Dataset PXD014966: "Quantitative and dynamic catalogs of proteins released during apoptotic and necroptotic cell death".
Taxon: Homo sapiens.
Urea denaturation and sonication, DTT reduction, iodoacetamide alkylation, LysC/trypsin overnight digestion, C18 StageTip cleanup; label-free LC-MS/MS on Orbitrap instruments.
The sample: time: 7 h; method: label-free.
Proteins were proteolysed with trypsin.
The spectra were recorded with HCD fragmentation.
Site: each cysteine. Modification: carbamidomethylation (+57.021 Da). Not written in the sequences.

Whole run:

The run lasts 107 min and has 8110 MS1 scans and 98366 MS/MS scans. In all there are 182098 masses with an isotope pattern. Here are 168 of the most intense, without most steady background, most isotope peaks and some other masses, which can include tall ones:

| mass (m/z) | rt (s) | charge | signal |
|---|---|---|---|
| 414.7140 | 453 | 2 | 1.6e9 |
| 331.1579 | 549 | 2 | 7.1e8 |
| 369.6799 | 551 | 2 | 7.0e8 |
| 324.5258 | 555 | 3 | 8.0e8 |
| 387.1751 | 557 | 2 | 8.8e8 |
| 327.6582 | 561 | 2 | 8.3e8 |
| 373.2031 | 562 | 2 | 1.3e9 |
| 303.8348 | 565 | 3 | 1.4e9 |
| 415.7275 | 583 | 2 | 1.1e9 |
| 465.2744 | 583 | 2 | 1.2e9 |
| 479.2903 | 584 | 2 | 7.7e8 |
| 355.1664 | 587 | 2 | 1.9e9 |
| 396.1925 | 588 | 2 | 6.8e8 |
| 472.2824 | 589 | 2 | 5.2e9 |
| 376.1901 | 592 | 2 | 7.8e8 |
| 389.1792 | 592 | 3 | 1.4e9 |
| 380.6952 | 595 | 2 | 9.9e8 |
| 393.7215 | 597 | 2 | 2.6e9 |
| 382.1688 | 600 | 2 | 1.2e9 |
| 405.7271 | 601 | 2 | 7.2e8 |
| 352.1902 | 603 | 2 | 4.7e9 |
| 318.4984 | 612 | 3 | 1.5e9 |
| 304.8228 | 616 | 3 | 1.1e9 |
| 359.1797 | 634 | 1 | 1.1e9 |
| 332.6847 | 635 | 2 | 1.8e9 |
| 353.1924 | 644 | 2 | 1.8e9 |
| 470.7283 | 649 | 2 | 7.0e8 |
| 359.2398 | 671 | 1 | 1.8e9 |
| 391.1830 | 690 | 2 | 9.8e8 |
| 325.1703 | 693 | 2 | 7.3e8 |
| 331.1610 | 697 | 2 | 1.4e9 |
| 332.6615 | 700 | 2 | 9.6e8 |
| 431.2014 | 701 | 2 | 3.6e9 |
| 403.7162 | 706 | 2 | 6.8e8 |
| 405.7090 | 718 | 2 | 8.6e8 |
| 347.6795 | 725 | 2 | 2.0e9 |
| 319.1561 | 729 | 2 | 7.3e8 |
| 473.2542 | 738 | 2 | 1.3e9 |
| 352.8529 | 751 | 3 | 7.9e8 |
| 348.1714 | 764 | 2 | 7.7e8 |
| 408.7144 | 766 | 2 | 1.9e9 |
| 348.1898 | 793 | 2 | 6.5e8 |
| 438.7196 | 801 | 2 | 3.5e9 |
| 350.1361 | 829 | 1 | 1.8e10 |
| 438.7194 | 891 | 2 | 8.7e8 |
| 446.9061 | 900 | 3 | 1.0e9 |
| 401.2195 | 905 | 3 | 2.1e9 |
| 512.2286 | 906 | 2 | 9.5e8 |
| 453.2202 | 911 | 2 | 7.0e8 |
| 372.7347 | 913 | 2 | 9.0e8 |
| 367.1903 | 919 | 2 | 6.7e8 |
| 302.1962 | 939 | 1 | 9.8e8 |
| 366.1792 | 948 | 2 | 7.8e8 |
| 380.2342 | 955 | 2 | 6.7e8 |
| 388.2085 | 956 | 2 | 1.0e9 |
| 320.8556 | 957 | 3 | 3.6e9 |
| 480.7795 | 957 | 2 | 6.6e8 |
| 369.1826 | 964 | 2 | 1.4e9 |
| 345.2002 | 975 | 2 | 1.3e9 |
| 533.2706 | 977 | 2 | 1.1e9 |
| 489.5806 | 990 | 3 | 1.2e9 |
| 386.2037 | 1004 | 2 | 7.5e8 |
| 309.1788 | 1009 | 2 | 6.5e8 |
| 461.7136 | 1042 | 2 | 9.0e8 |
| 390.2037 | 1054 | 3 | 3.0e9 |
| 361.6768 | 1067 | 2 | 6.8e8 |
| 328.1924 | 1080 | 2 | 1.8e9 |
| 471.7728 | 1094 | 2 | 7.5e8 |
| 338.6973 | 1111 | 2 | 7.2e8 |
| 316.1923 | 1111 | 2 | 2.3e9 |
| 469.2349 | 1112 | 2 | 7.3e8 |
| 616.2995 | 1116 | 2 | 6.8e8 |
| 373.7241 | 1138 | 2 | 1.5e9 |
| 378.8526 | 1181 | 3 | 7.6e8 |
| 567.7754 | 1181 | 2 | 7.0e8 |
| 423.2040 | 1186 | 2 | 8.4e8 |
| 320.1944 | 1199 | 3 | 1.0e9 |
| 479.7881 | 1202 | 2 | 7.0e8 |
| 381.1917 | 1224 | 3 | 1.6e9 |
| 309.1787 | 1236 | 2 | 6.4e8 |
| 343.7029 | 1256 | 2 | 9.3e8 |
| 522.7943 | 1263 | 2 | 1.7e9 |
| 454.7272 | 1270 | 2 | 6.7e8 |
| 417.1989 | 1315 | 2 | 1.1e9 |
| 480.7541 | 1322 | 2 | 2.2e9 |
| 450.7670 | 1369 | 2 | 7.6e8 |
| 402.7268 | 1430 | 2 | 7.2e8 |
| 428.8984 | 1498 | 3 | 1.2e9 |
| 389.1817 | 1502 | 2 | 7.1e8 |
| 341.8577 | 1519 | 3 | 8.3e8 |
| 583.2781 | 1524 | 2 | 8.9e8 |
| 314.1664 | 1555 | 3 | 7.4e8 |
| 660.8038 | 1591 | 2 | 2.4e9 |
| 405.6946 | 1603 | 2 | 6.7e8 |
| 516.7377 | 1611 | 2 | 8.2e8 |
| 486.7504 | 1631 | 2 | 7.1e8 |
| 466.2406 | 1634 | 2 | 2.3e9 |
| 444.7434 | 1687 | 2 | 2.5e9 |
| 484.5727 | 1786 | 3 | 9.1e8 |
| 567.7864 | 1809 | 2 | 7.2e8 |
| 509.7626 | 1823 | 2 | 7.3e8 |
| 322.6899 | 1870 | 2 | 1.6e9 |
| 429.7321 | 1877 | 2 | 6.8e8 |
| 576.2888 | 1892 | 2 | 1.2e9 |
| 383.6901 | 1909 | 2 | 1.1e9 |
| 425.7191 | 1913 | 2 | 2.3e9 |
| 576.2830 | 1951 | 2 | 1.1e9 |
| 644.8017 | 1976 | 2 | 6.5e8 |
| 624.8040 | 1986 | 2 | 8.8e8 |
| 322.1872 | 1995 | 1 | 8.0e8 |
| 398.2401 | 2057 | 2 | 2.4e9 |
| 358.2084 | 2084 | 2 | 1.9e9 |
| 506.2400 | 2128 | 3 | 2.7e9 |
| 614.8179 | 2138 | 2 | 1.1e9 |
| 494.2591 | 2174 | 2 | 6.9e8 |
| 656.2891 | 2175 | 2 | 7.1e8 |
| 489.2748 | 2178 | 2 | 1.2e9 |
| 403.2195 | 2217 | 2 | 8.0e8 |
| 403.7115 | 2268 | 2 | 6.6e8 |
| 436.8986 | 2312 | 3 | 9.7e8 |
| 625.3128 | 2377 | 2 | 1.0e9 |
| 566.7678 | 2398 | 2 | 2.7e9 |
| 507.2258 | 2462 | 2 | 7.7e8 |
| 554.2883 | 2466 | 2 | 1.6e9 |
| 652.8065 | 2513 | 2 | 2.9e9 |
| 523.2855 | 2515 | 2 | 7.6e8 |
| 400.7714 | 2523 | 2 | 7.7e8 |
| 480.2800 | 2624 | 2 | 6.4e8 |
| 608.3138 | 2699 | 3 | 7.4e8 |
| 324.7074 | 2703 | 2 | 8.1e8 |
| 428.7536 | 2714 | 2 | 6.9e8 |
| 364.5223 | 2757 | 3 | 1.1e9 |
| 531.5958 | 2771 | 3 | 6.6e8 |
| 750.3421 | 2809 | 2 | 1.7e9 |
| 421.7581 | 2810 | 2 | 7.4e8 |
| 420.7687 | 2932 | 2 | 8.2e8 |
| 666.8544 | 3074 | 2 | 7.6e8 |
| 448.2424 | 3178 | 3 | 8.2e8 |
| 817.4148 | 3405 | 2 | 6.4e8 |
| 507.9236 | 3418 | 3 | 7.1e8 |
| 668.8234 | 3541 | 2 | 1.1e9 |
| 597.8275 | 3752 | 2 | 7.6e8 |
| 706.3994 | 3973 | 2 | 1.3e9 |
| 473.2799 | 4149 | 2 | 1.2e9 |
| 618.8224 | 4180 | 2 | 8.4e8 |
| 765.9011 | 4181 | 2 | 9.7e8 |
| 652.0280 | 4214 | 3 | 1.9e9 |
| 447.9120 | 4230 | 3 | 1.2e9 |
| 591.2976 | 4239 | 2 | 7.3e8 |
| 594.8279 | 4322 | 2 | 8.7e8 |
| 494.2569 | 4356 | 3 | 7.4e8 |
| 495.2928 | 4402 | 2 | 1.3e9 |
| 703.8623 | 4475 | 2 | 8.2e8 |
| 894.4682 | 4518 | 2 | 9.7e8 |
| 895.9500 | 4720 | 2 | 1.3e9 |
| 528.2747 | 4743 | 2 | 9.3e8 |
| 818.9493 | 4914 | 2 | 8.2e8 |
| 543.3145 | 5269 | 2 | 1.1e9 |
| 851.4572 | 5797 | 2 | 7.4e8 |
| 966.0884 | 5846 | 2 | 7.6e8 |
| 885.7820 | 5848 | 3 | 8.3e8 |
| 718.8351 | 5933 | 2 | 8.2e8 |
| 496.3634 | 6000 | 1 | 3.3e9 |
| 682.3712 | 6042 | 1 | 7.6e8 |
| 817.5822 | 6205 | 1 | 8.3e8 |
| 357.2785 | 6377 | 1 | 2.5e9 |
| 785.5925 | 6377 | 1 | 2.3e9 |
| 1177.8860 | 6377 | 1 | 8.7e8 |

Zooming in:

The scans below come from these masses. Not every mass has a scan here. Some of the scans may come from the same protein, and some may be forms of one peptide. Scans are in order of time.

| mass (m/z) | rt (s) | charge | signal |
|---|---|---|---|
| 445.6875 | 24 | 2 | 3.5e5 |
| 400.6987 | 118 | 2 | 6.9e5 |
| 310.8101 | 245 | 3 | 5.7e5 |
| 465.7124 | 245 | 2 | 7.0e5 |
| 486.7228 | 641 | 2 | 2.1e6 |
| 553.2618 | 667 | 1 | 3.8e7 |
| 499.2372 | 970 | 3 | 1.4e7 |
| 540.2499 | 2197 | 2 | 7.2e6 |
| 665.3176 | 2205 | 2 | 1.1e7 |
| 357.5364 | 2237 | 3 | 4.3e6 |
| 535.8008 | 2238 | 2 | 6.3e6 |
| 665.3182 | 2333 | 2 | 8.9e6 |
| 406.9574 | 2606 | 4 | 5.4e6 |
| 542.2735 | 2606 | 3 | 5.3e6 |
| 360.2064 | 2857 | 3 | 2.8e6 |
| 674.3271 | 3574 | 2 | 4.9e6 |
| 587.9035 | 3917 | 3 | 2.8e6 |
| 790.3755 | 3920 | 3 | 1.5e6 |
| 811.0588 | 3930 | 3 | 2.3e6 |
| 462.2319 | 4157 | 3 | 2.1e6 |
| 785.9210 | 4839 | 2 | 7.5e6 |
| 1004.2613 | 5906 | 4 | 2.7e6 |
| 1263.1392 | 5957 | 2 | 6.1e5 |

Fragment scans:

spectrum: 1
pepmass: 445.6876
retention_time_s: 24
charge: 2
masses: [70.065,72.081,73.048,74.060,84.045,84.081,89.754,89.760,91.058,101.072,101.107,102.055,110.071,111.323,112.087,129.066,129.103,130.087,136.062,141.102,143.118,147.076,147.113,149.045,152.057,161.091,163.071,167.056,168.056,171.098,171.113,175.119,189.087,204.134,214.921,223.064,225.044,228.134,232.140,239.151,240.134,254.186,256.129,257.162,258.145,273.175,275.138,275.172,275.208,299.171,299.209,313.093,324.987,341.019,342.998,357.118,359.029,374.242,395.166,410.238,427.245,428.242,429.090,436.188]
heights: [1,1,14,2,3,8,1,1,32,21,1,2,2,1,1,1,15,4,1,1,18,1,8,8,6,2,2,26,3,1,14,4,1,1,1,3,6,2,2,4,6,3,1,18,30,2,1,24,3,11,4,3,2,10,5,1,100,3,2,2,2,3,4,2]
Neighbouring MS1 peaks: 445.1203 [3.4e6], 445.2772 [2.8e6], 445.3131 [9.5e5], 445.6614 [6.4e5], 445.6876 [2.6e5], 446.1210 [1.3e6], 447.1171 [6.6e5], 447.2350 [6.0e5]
ID: TSEHCEK (highly likely, 90%)
Peak annotations: 147.113 y1, 436.188 y3, 395.166 y6++, 189.087 b2, 129.103 y1-H2O, 130.087 y1-NH3, 258.145 y2-H2O, 74.060 a1, 161.091 a2, 84.045 E-H2O immonium, 84.081 K-NH3 immonium, 101.107 K immonium, 102.055 E immonium, 110.071 H immonium

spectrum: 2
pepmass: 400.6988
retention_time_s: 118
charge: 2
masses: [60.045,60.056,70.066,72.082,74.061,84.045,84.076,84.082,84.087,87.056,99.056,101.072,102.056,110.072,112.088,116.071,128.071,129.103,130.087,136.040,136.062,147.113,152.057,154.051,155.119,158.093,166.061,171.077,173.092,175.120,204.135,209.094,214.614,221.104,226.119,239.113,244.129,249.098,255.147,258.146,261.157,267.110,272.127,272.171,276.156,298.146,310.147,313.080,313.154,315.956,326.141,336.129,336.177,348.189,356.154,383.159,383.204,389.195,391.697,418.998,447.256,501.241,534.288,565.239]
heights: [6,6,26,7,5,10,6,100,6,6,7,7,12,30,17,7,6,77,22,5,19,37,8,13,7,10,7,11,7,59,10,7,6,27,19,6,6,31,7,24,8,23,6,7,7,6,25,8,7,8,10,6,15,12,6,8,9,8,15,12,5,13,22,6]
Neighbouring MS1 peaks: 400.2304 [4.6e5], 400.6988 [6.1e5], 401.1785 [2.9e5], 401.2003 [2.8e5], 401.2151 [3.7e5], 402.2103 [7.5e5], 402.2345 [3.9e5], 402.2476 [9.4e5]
ID: EHSVSNK (almost certain, 99%)
Peak annotations: 147.113 y1, 261.157 y2, 348.189 y3, 447.256 y4, 534.288 y5, 336.177 y6++, 267.110 b2, 129.103 y1-H2O, 130.087 y1-NH3, 244.129 y2-NH3, 249.098 b2-H2O, 336.129 b3-H2O, 102.056 a1, 239.113 a2, 391.697 parent-H2O++, 60.045 S immonium, 72.082 V immonium, 84.045 E-H2O immonium, 84.082 K-NH3 immonium, 87.056 N immonium, 110.072 H immonium

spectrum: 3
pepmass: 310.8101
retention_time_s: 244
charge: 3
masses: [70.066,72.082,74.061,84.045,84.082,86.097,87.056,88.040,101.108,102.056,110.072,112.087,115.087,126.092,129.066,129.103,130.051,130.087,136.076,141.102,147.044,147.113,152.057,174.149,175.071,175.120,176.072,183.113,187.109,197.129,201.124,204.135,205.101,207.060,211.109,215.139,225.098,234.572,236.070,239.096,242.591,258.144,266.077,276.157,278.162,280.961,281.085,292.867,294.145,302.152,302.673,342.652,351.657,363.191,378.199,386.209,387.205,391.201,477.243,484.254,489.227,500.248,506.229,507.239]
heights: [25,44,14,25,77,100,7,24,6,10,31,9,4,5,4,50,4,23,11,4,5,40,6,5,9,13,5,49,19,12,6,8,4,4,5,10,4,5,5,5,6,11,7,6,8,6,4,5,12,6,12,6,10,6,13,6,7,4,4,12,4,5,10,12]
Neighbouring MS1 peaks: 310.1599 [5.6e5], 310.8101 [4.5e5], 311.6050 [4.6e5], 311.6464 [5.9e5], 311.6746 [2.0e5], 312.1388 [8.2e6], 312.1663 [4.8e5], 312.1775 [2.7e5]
ID: EVDSSHEK (almost certain, 98%)
Peak annotations: 147.113 y1, 74.061 y1++, 276.157 y2, 500.248 y4, 294.145 y5++, 351.657 y6++, 129.103 y1-H2O, 130.087 y1-NH3, 258.144 y2-H2O, 342.652 y6-H2O++, 211.109 b2-H2O, 102.056 a1, 201.124 a2, 72.082 V immonium, 84.045 E-H2O immonium, 84.082 K-NH3 immonium, 88.040 D immonium, 101.108 K immonium, 110.072 H immonium

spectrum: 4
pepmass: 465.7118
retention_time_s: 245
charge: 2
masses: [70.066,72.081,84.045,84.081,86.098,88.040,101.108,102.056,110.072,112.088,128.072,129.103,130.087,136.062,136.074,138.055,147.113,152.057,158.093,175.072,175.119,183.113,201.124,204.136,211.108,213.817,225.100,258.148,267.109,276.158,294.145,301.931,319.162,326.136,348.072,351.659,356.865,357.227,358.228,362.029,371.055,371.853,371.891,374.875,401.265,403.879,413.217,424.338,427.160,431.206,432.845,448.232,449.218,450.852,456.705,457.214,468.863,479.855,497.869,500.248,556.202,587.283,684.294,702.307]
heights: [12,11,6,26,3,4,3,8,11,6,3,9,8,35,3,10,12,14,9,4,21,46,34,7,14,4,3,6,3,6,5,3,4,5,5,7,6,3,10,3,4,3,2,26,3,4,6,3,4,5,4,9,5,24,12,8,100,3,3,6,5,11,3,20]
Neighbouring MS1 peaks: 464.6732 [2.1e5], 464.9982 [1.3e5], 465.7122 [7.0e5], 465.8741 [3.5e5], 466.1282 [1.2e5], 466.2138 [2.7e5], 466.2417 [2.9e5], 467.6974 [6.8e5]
The same neutral mass as scan 3, in a different charge state and at about the same time. Shared peaks include scan 3's y1, y2, y4, y5++ and y6++.
ID: EVDSSHEK (almost certain, 99%)
Peak annotations: 147.113 y1, 276.158 y2, 413.217 y3, 500.248 y4, 587.283 y5, 294.145 y5++, 702.307 y6, 351.659 y6++, 129.103 y1-H2O, 130.087 y1-NH3, 258.148 y2-H2O, 684.294 y6-H2O, 211.108 b2-H2O, 326.136 b3-H2O, 102.056 a1, 201.124 a2, 456.705 parent-H2O++, 427.160 DSSH internal, 72.081 V immonium, 84.045 E-H2O immonium, 84.081 K-NH3 immonium, 88.040 D immonium, 101.108 K immonium, 110.072 H immonium

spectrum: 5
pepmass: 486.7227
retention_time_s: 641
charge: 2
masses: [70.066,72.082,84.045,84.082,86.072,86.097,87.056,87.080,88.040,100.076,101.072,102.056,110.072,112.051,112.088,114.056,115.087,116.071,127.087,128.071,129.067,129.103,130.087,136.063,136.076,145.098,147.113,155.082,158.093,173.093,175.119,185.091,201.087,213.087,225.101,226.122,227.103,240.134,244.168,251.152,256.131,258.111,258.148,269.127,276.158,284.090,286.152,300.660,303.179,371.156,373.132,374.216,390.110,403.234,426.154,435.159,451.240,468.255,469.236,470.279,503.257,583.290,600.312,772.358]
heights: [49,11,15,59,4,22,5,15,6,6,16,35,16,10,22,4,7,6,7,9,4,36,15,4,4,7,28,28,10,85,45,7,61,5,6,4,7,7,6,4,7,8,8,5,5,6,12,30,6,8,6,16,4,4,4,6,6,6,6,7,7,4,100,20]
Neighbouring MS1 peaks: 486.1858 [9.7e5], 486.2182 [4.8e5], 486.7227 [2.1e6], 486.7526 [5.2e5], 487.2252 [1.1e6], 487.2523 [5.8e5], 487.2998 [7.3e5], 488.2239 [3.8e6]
ID: AEGDPEAQR (almost certain, 99%)
Peak annotations: 175.119 y1, 303.179 y2, 374.216 y3, 503.257 y4, 600.312 y5, 300.660 y5++, 772.358 y7, 201.087 b2, 258.111 b3, 373.132 b4, 158.093 y1-NH3, 286.152 y2-NH3, 583.290 y5-NH3, 173.093 a2, 185.091 DP-CO internal, 213.087 DP internal, 227.103 PE internal, 70.066 P immonium, 84.045 E-H2O immonium, 88.040 D immonium, 101.072 Q immonium, 102.056 E immonium, 112.088 R-NH3 immonium

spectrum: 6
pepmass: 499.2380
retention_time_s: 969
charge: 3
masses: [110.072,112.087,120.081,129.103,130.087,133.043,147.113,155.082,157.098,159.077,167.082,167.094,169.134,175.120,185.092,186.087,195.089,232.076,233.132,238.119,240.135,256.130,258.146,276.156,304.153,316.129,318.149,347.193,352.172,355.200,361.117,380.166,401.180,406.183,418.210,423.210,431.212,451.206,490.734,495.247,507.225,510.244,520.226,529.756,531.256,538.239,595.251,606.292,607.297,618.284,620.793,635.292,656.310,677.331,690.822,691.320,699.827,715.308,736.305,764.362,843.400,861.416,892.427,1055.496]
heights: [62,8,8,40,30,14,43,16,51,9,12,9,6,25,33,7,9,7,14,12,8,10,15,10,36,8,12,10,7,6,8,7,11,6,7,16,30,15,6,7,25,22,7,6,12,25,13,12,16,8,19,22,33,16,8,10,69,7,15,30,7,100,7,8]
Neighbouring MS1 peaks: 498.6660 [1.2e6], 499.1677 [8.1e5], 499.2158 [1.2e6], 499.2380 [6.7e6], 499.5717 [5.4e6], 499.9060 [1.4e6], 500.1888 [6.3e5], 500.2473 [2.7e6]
ID: PSAGQGHPSAVCAEK (almost certain, 99%)
Peak annotations: 147.113 y1, 276.156 y2, 347.193 y3, 507.225 y4, 606.292 y5, 677.331 y6, 764.362 y7, 861.416 y8, 431.212 y8++, 1055.496 y10, 620.793 y12++, 656.310 y13++, 699.827 y14++, 185.092 b2, 256.130 b3, 635.292 b7, 318.149 b7++, 495.247 b11++, 129.103 y1-H2O, 130.087 y1-NH3, 258.146 y2-H2O, 843.400 y8-H2O, 490.734 y9-H2O++, 690.822 y14-H2O++, 691.320 y14-NH3++, 167.082 b2-H2O, 238.119 b3-H2O, 157.098 a2, 607.297 a7, 159.077 SA internal, 167.094 GH-CO internal, 186.087 GQ internal, 195.089 GH internal, 232.076 CA internal, 355.200 PSAV internal, 361.117 CAE internal, 380.166 GQGH internal, 110.072 H immonium, 133.043 C(cam) immonium

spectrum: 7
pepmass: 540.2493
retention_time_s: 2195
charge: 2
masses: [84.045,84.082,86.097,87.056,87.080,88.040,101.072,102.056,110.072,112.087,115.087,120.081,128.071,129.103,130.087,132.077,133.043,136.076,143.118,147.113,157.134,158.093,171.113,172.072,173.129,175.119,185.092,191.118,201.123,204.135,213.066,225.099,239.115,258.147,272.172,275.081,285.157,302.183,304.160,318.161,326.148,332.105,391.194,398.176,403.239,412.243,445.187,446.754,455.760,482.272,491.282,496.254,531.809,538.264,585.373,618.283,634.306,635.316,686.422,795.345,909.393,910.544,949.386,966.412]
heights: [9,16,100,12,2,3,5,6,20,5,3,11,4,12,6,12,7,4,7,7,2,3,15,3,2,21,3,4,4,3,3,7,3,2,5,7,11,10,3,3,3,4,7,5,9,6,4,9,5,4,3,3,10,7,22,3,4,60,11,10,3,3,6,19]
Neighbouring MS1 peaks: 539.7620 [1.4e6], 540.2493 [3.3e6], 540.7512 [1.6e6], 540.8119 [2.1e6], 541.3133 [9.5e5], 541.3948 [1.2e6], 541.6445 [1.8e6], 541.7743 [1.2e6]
ID: IGNCPFSQ(+0.98)R (almost certain, 99%)
Peak annotations: 175.119 y1, 304.160 y2, 391.194 y3, 538.264 y4, 635.316 y5, 318.161 y5++, 795.345 y6, 398.176 y6++, 909.393 y7, 966.412 y8, 171.113 b2, 285.157 b3, 445.187 b4, 158.093 y1-NH3, 618.283 y5-NH3, 949.386 y8-NH3, 143.118 a2, 172.072 GN internal, 275.081 NC internal, 332.105 GNC internal, 86.097 L/I immonium, 87.056 N immonium, 112.087 R-NH3 immonium, 120.081 F immonium, 133.043 C(cam) immonium

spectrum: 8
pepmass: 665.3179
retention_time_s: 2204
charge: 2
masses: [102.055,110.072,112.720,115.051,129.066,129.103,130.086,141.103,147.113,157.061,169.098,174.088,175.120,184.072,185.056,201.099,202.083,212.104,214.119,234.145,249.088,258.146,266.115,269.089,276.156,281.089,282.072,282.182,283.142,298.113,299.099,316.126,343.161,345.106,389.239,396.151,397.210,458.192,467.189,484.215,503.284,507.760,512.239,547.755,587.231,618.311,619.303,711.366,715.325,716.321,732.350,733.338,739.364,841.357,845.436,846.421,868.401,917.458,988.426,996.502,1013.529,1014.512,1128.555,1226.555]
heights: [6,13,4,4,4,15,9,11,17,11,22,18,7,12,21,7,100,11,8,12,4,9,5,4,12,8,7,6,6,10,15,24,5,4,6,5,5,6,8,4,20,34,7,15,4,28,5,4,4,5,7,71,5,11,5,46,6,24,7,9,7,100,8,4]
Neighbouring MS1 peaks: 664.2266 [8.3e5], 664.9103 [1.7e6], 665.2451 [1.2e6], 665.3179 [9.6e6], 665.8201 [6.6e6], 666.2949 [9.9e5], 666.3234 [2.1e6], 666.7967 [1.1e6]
ID: NSNPALN(+0.98)DNLEK (almost certain, 98%)
Peak annotations: 147.113 y1, 276.156 y2, 389.239 y3, 503.284 y4, 618.311 y5, 733.338 y6, 846.421 y7, 917.458 y8, 1014.512 y9, 507.760 y9++, 1128.555 y10, 202.083 b2, 316.126 b3, 484.215 b5, 129.103 y1-H2O, 130.086 y1-NH3, 258.146 y2-H2O, 715.325 y6-H2O, 996.502 y9-H2O, 184.072 b2-H2O, 185.056 b2-NH3, 298.113 b3-H2O, 299.099 b3-NH3, 396.151 b4-NH3, 467.189 b5-NH3, 174.088 a2, 141.103 PA-CO internal, 169.098 PA internal, 212.104 NP internal, 282.182 PAL internal, 283.142 NPA internal, 343.161 DNL internal, 345.106 N(+0.98)DN internal, 397.210 PALN(+0.98) internal, 458.192 LN(+0.98)DN internal, 512.239 PALN(+0.98)D internal, 102.055 E immonium

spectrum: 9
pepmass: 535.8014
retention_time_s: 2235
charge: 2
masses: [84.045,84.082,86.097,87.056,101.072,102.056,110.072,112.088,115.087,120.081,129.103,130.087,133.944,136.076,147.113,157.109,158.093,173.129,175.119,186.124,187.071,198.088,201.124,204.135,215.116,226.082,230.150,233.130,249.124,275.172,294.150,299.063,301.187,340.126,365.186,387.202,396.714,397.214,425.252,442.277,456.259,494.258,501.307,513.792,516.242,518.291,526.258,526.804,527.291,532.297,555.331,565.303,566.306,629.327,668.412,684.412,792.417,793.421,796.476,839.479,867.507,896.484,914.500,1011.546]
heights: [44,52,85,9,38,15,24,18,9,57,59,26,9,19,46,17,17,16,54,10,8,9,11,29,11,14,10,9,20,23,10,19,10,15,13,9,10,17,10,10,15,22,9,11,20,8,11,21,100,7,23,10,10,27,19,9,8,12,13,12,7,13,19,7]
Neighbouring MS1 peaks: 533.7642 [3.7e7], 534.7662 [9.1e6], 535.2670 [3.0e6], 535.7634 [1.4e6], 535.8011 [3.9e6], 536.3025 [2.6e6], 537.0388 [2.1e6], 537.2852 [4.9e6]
ID: RTEELPLGR (almost certain, 99%)
Peak annotations: 175.119 y1, 442.277 y4, 684.412 y6, 914.500 y8, 387.202 b3, 516.242 b4, 629.327 b5, 839.479 b7, 896.484 b8, 157.109 y1-H2O, 158.093 y1-NH3, 215.116 y2-NH3, 425.252 y4-NH3, 526.804 parent-H2O++, 527.291 parent-NH3++, 84.045 E-H2O immonium, 86.097 L/I immonium, 102.056 E immonium, 112.088 R-NH3 immonium

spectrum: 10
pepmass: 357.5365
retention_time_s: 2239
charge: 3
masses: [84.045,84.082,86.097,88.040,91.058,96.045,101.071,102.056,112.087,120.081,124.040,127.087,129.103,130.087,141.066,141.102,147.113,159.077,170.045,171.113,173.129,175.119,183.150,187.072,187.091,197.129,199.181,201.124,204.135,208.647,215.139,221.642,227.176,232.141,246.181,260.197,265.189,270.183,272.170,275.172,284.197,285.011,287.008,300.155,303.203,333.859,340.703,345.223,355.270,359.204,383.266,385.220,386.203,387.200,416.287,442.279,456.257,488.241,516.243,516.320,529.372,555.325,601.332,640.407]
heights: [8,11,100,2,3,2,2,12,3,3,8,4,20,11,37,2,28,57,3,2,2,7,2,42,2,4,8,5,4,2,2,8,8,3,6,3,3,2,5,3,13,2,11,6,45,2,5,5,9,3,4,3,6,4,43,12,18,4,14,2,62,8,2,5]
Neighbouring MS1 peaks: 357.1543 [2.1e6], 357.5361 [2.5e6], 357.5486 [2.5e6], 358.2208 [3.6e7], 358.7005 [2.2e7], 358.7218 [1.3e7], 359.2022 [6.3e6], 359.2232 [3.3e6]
The same neutral mass as scan 9, at another charge and at about the same time. Shared peaks include that scan's b3, b4, y1 and y4.
ID: RTEELPLGR (almost certain, 98%)
Peak annotations: 175.119 y1, 232.141 y2, 345.223 y3, 442.279 y4, 221.642 y4++, 387.200 b3, 516.243 b4, 359.204 a3, 84.045 E-H2O immonium, 86.097 L/I immonium, 102.056 E immonium, 112.087 R-NH3 immonium

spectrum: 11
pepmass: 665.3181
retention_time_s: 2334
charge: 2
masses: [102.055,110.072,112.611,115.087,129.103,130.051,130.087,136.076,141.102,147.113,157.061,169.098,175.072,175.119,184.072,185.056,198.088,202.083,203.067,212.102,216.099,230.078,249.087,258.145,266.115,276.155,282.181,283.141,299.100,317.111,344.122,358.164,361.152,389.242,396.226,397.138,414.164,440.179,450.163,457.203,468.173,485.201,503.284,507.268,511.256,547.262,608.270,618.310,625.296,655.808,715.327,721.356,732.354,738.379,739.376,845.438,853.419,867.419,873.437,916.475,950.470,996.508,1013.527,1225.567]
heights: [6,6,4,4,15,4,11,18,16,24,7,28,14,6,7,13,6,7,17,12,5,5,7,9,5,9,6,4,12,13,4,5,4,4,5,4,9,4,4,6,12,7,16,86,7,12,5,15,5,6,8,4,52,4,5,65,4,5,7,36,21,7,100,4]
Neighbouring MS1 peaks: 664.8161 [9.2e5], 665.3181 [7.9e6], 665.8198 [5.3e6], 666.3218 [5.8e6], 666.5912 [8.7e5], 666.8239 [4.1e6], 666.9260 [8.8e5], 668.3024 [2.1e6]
Same precursor as scan 8, but 2 min later. A modification may sit on another residue here, which would move the fragments between the two sites. The peaks in common include that scan's y1, y2, y3, y4 and y5.
ID: N(+0.98)SNPALNDNLEK (more likely than not, 70%) or NSN(+0.98)PALNDNLEK (less likely, 25%)
Peak annotations, assuming the first: 147.113 y1, 276.155 y2, 389.242 y3, 503.284 y4, 618.310 y5, 732.354 y6, 845.438 y7, 916.475 y8, 1013.527 y9, 507.268 y9++, 203.067 b2, 317.111 b3, 414.164 b4, 485.201 b5, 129.103 y1-H2O, 130.087 y1-NH3, 258.145 y2-H2O, 715.327 y6-NH3, 358.164 y6-NH3++, 996.508 y9-NH3, 185.056 b2-H2O, 299.100 b3-H2O, 397.138 b4-NH3, 468.173 b5-NH3, 175.072 a2, 457.203 a5, 141.102 PA-CO internal, 169.098 PA internal, 184.072 SN-H2O internal, 202.083 SN internal, 212.102 NP internal, 230.078 ND internal, 282.181 PAL internal, 283.141 NPA internal, 344.122 NDN internal, 396.226 NPAL internal, 625.296 PALNDN internal, 102.055 E immonium

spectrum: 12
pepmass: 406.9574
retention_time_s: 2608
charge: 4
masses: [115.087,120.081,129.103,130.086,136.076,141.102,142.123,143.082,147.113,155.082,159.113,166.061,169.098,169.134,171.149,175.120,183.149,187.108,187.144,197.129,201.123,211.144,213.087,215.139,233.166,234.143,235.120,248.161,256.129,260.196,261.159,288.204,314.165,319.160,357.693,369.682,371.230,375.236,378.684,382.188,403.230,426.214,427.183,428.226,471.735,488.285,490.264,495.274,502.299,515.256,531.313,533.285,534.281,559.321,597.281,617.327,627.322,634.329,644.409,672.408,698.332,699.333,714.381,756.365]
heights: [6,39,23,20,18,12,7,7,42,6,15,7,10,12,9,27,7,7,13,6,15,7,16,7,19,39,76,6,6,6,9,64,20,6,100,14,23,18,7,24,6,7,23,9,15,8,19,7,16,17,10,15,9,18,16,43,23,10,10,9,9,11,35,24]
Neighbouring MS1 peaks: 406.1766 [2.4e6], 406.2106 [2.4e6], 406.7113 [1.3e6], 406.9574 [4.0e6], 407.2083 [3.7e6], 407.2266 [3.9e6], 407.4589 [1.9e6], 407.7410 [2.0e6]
ID: PHFITSSVEHDSIR (almost certain, 99%)
Peak annotations: 175.120 y1, 288.204 y2, 375.236 y3, 490.264 y4, 627.322 y5, 314.165 y5++, 756.365 y6, 378.684 y6++, 471.735 y8++, 515.256 y9++, 235.120 b2, 382.188 b3, 495.274 b4, 369.682 y6-H2O++, 120.081 F immonium

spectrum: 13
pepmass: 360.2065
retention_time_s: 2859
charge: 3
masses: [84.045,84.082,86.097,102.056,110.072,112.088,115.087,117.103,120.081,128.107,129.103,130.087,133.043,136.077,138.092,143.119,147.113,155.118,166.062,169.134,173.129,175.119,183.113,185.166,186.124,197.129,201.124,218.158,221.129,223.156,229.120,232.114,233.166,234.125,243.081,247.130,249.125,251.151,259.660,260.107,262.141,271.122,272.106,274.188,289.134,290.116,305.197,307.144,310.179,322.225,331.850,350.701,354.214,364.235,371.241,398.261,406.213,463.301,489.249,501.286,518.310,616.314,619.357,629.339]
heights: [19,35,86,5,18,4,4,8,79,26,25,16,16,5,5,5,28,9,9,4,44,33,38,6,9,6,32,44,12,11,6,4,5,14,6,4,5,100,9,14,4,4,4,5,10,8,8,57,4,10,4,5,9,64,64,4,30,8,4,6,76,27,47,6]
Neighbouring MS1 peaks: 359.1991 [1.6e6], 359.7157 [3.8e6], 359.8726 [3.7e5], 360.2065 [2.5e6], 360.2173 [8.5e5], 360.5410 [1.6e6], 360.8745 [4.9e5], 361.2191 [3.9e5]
ID: LHIVQ(-17.03)VVCK (more likely than not, 75%)
Peak annotations: 147.113 y1, 307.144 y2, 406.213 y3, 616.314 y5, 251.151 b2, 364.235 b3, 463.301 b4, 129.103 y1-H2O, 130.087 y1-NH3, 289.134 y2-H2O, 290.116 y2-NH3, 223.156 a2, 310.179 VQ(-17.03)V internal, 84.082 K-NH3 immonium, 86.097 L/I immonium, 110.072 H immonium, 133.043 C(cam) immonium

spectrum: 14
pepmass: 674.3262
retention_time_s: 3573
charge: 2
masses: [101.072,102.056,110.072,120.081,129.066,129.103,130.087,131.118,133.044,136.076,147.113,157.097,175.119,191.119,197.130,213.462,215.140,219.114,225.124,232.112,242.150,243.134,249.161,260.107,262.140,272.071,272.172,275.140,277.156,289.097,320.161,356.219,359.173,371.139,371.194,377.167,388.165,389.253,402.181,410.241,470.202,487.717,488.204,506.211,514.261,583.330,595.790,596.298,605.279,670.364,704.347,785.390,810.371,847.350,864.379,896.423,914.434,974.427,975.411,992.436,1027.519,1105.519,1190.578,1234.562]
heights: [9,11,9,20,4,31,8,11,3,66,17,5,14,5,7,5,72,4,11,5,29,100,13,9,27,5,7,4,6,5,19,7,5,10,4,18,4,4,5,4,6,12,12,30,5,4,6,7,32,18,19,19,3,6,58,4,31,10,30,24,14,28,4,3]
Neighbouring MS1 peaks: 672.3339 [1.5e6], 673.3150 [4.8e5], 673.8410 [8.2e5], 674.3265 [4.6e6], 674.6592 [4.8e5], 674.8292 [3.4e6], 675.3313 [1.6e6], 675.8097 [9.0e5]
ID: LQ(+0.98)IQCVVEDDK (almost certain, 99%)
Peak annotations: 147.113 y1, 262.140 y2, 377.167 y3, 506.211 y4, 605.279 y5, 704.347 y6, 864.379 y7, 992.436 y8, 1105.519 y9, 1234.562 y10, 243.134 b2, 356.219 b3, 129.103 y1-H2O, 130.087 y1-NH3, 488.204 y4-H2O, 847.350 y7-NH3, 974.427 y8-H2O, 975.411 y8-NH3, 487.717 y8-H2O++, 225.124 b2-H2O, 215.140 a2, 232.112 CV-CO internal, 242.150 IQ internal, 260.107 CV internal, 289.097 QC internal, 359.173 CVV internal, 371.194 Q(+0.98)IQ internal, 388.165 QCV internal, 402.181 IQC internal, 101.072 Q immonium, 102.056 E immonium, 133.044 C(cam) immonium

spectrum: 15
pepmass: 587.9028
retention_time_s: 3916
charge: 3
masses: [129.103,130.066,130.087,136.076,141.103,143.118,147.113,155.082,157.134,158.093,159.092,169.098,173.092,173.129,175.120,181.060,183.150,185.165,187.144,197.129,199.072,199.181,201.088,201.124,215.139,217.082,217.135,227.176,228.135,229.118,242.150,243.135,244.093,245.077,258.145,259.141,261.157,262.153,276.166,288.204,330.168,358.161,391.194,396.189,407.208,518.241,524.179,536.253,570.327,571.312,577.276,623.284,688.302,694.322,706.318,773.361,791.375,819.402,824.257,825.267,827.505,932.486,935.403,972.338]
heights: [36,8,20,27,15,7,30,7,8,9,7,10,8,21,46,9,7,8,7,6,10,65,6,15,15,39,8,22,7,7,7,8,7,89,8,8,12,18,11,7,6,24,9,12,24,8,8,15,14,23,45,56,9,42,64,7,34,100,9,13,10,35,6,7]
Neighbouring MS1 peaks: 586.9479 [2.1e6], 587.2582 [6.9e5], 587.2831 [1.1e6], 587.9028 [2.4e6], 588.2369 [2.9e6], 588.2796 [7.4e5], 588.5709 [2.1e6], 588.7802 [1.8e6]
ID: ILDQGEDFPASEMTR with an iron(III) ion in place of three protons (+52.911 Da); the site is not settled (highly likely, 90%)
Peak annotations: 175.120 y1, 276.166 y2, 407.208 y3, 536.253 y4, 623.284 y5, 694.322 y6, 791.375 y7, 396.189 y7++, 227.176 b2, 158.093 y1-NH3, 259.141 y2-NH3, 518.241 y4-H2O, 773.361 y7-H2O, 199.181 a2

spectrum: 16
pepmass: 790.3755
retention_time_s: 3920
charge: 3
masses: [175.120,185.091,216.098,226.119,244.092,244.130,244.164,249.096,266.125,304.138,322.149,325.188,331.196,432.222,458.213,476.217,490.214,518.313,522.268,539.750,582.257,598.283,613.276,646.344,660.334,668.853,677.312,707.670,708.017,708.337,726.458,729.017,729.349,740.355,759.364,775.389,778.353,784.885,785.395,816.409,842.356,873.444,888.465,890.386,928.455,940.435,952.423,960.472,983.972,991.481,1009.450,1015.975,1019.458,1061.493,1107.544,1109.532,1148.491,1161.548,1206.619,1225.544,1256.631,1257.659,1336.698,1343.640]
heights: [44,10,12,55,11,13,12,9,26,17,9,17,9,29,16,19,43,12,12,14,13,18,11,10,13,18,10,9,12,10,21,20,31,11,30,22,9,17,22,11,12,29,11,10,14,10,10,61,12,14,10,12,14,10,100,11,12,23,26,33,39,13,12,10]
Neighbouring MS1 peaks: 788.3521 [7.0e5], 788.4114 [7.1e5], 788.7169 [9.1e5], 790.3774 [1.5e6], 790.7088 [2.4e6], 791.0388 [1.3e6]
ID: SPHQGFM(+15.99)PGAHVFSGGVLDAADR (almost certain, 99%)
Peak annotations: 175.120 y1, 432.222 y4, 660.334 y6, 816.409 y8, 873.444 y9, 960.472 y10, 1107.544 y11, 1206.619 y12, 784.885 y16++, 729.017 y21+++, 185.091 b2, 322.149 b3, 582.257 b11++, 1015.975 y20-NH3++, 304.138 b3-H2O, 490.214 b5-NH3, 226.119 PGA internal, 266.125 GAH internal, 729.349 y21+++ 13C

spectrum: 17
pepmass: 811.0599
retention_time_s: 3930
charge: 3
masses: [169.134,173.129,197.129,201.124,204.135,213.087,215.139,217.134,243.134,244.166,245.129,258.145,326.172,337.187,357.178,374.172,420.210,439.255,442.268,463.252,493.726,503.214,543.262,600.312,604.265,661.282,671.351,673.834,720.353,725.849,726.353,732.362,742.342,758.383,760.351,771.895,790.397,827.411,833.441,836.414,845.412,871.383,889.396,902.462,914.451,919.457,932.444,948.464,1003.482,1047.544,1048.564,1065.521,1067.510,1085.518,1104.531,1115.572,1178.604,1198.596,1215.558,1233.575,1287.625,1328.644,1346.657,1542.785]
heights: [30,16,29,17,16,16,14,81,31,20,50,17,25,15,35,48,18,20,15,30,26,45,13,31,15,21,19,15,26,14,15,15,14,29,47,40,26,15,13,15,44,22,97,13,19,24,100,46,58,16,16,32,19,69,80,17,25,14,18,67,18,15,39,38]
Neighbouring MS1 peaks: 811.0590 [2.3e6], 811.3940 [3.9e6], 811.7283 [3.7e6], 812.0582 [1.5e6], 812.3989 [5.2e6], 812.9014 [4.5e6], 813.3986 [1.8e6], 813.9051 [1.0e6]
ID: PFEETGVEPVLETASSSAHSTQK (almost certain, 99%)
Peak annotations: 463.252 y4, 600.312 y5, 671.351 y6, 758.383 y7, 845.412 y8, 932.444 y9, 1003.482 y10, 1104.531 y11, 1233.575 y12, 1346.657 y13, 673.834 y13++, 1542.785 y15, 771.895 y15++, 836.414 y16++, 914.451 y18++, 245.129 b2, 374.172 b3, 503.214 b4, 604.265 b5, 661.282 b6, 760.351 b7, 889.396 b8, 1085.518 b10, 1198.596 b11, 258.145 y2-NH3, 1215.558 y12-H2O, 1328.644 y13-H2O, 742.342 b7-H2O, 871.383 b8-H2O, 1067.510 b10-H2O, 217.134 a2, 732.362 a7, 169.134 PV-CO internal, 197.129 PV internal, 215.139 LE-CO internal, 243.134 LE internal, 326.172 VEP internal, 439.255 EPVL internal

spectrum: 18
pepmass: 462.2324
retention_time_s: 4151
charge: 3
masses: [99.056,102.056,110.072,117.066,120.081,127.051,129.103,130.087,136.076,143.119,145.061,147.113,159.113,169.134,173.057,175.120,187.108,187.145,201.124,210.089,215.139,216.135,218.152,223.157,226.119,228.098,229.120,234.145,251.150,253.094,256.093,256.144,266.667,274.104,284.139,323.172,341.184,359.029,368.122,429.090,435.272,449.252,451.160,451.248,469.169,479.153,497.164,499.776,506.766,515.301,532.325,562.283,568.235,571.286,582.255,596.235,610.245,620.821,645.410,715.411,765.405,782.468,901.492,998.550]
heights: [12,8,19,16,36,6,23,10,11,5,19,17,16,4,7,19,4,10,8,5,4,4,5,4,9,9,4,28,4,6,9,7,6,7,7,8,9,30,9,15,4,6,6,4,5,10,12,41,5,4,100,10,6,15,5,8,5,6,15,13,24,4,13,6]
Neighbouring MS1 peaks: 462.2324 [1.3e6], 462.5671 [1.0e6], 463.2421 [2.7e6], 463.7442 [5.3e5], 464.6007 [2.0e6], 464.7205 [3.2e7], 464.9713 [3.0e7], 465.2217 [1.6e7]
ID: GSVEDDHIPFLR (almost certain, 99%)
Peak annotations: 175.120 y1, 435.272 y3, 532.325 y4, 266.667 y4++, 645.410 y5, 782.468 y6, 449.252 y7++, 506.766 y8++, 571.286 y9++, 620.821 y10++, 145.061 b2, 515.301 y4-NH3, 562.283 y9-H2O++, 127.051 b2-H2O, 226.119 b3-H2O, 117.066 a2, 216.135 a3, 368.122 DDH internal, 497.164 EDDH internal, 102.056 E immonium, 110.072 H immonium, 120.081 F immonium

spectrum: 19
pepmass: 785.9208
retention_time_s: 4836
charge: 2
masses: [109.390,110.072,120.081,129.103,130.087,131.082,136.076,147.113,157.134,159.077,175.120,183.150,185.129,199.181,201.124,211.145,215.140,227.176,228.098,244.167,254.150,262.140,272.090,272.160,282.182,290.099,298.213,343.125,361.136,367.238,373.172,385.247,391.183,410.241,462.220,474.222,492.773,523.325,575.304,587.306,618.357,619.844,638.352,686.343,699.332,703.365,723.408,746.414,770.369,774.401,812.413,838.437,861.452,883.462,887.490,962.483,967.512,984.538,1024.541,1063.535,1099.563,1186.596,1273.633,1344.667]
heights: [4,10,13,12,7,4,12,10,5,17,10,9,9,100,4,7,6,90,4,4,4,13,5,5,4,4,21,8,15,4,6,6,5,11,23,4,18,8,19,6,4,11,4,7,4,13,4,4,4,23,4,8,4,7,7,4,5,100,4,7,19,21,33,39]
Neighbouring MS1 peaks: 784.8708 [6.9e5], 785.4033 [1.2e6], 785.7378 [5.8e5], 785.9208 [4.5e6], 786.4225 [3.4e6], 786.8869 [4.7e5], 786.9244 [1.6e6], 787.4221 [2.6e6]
ID: LLASSDPLAQIAEDK (almost certain, 99%)
Peak annotations: 147.113 y1, 262.140 y2, 391.183 y3, 462.220 y4, 575.304 y5, 703.365 y6, 774.401 y7, 887.490 y8, 984.538 y9, 492.773 y9++, 1099.563 y10, 1186.596 y11, 1273.633 y12, 1344.667 y13, 227.176 b2, 298.213 b3, 385.247 b4, 587.306 b6, 129.103 y1-H2O, 130.087 y1-NH3, 373.172 y3-H2O, 686.343 y6-NH3, 967.512 y9-NH3, 367.238 b4-H2O, 199.181 a2, 131.082 AS-CO internal, 157.134 LA-CO internal, 159.077 AS internal, 183.150 PL-CO internal, 185.129 LA internal, 211.145 PL internal, 254.150 LAS-H2O internal, 272.090 SSD-H2O internal, 272.160 LAS internal, 282.182 PLA internal, 290.099 SSD internal, 361.136 ASSD internal, 410.241 PLAQ internal, 523.325 PLAQI internal

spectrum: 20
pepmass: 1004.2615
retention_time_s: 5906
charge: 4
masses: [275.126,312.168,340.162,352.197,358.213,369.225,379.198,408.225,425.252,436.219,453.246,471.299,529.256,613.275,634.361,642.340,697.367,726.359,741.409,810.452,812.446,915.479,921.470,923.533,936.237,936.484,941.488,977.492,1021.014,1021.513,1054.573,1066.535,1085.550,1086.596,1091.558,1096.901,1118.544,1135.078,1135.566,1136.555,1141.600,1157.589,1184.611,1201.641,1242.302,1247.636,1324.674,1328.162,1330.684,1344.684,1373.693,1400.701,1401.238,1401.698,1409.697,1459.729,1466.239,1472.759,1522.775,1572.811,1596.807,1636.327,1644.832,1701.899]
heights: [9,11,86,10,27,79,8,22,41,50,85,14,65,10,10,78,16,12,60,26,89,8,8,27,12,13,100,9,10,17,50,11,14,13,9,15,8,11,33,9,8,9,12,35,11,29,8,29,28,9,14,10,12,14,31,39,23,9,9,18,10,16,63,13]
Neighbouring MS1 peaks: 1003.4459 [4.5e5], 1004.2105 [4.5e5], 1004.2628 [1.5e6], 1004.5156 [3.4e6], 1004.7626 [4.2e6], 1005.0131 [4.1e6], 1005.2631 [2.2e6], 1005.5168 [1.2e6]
ID: LCPGGQLPFLLYGTEVHTDTNKIEEFLEAVLCPPR (almost certain, 99%)
Peak annotations: 369.225 y3, 529.256 y4, 642.340 y5, 741.409 y6, 812.446 y7, 941.488 y8, 1054.573 y9, 1201.641 y10, 1330.684 y11, 1459.729 y12, 1572.811 y13, 1066.535 y18++, 1135.078 y19++, 1184.611 y20++, 1328.162 y23++, 1409.697 y24++, 1466.239 y25++, 1522.775 y26++, 1644.832 y28++, 1096.901 y28+++, 1247.636 y33+++, 613.275 b6, 726.359 b7, 352.197 y3-NH3, 1636.327 y28-NH3++, 340.162 PGGQ internal, 358.213 LPF internal, 453.246 PGGQL internal, 471.299 LPFL internal, 634.361 PFLLY internal

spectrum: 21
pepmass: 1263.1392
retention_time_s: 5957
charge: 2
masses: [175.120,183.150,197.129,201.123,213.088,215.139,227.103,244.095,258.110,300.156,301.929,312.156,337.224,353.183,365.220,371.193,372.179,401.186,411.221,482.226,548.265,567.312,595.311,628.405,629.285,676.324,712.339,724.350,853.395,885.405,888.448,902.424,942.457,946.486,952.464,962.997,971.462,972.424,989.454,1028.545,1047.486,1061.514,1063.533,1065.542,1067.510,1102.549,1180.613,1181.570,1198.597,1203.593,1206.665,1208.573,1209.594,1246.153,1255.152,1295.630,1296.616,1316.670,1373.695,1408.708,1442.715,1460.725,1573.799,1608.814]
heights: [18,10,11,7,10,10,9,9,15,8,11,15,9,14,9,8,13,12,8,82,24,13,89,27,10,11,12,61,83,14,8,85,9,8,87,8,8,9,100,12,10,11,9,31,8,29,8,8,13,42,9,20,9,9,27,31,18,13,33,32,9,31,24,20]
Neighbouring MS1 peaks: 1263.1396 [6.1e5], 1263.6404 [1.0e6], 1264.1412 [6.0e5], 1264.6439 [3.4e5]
ID: (-17.03)-QIQELEEVLSGLTLSPEQGTNEK (almost certain, 99%)
Peak annotations: 548.265 y5, 676.324 y6, 902.424 y8, 989.454 y9, 1102.549 y10, 1203.593 y11, 1316.670 y12, 1373.695 y13, 1460.725 y14, 1573.799 y15, 353.183 b3, 482.226 b4, 595.311 b5, 724.350 b6, 853.395 b7, 952.464 b8, 1065.542 b9, 1209.594 b11, 885.405 y8-NH3, 972.424 y9-NH3, 1442.715 y14-H2O, 197.129 a2, 567.312 a5, 201.123 LS internal, 215.139 LT internal, 227.103 PE internal, 244.095 NE internal, 258.110 QE internal, 371.193 IQE internal, 372.179 ELE internal

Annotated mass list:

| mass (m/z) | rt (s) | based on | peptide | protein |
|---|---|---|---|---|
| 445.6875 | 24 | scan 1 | TSEHCEK | BOD1L1 |
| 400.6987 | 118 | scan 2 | EHSVSNK | TTF2 |
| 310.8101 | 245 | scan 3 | EVDSSHEK | BOD1L1 |
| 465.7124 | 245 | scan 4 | EVDSSHEK | BOD1L1 |
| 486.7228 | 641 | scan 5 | AEGDPEAQR | PSEN1 |
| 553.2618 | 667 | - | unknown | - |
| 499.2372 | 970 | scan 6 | PSAGQGHPSAVCAEK | BOD1L1 |
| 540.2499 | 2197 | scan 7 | IGNCPFSQ(+0.98)R | CLIC1 (or a close relative) |
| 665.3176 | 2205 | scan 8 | NSNPALN(+0.98)DNLEK | CLIC1 |
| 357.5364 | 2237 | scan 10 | RTEELPLGR | QPCTL |
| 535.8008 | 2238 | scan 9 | RTEELPLGR | QPCTL |
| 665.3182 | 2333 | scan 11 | N(+0.98)SNPALNDNLEK (site uncertain) | CLIC1 |
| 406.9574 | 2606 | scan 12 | PHFITSSVEHDSIR | SCLY |
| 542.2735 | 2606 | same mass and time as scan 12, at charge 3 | PHFITSSVEHDSIR | SCLY |
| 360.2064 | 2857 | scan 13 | LHIVQ(-17.03)VVCK (uncertain) | CLIC1, if the peptide is right |
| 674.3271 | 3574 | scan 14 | LQ(+0.98)IQCVVEDDK | EEF1D (or a close relative) |
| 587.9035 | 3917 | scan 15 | ILDQGEDFPASEMTR, carrying an iron(III) ion in place of three protons (+52.911 Da) at an undetermined site | ERP29 |
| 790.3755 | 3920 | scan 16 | SPHQGFM(+15.99)PGAHVFSGGVLDAADR | NUDT19 |
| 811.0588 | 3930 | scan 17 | PFEETGVEPVLETASSSAHSTQK | BOD1L1 |
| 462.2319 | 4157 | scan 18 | GSVEDDHIPFLR | QPCTL |
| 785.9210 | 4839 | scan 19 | LLASSDPLAQIAEDK | MPI |
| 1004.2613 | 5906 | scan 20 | LCPGGQLPFLLYGTEVHTDTNKIEEFLEAVLCPPR | CLIC1 |
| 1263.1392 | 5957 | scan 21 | (-17.03)-QIQELEEVLSGLTLSPEQGTNEK | TTF2 |

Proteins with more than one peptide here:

- Scans 1, 3, 4, 6 and 17: 4 peptides of Biorientation of chromosomes in cell division protein 1-like 1 (BOD1L1, Q8NFC6). These scans cover residues 603-609, 964-986, 1047-1054 and 2416-2430 of its 3051 residues.
- Scans 2 and 21: 2 peptides of Transcription termination factor 2 (TTF2, Q9UNY4). These scans cover residues 101-107 and 446-468 of its 1162 residues.
- Scans 7, 8, 11 and 20: 3 peptides of Chloride intracellular channel protein 1 (CLIC1, O00299). These scans cover residues 21-29, 58-92 and 120-131 of its 241 residues. 1 of the peptides could also come from a close relative. Scan 13 may belong here too.
- Scans 9, 10 and 18: 2 peptides of Glutaminyl-peptide cyclotransferase-like protein (QPCTL, Q9NXS2). These scans cover residues 58-66 and 322-333 of its 382 residues.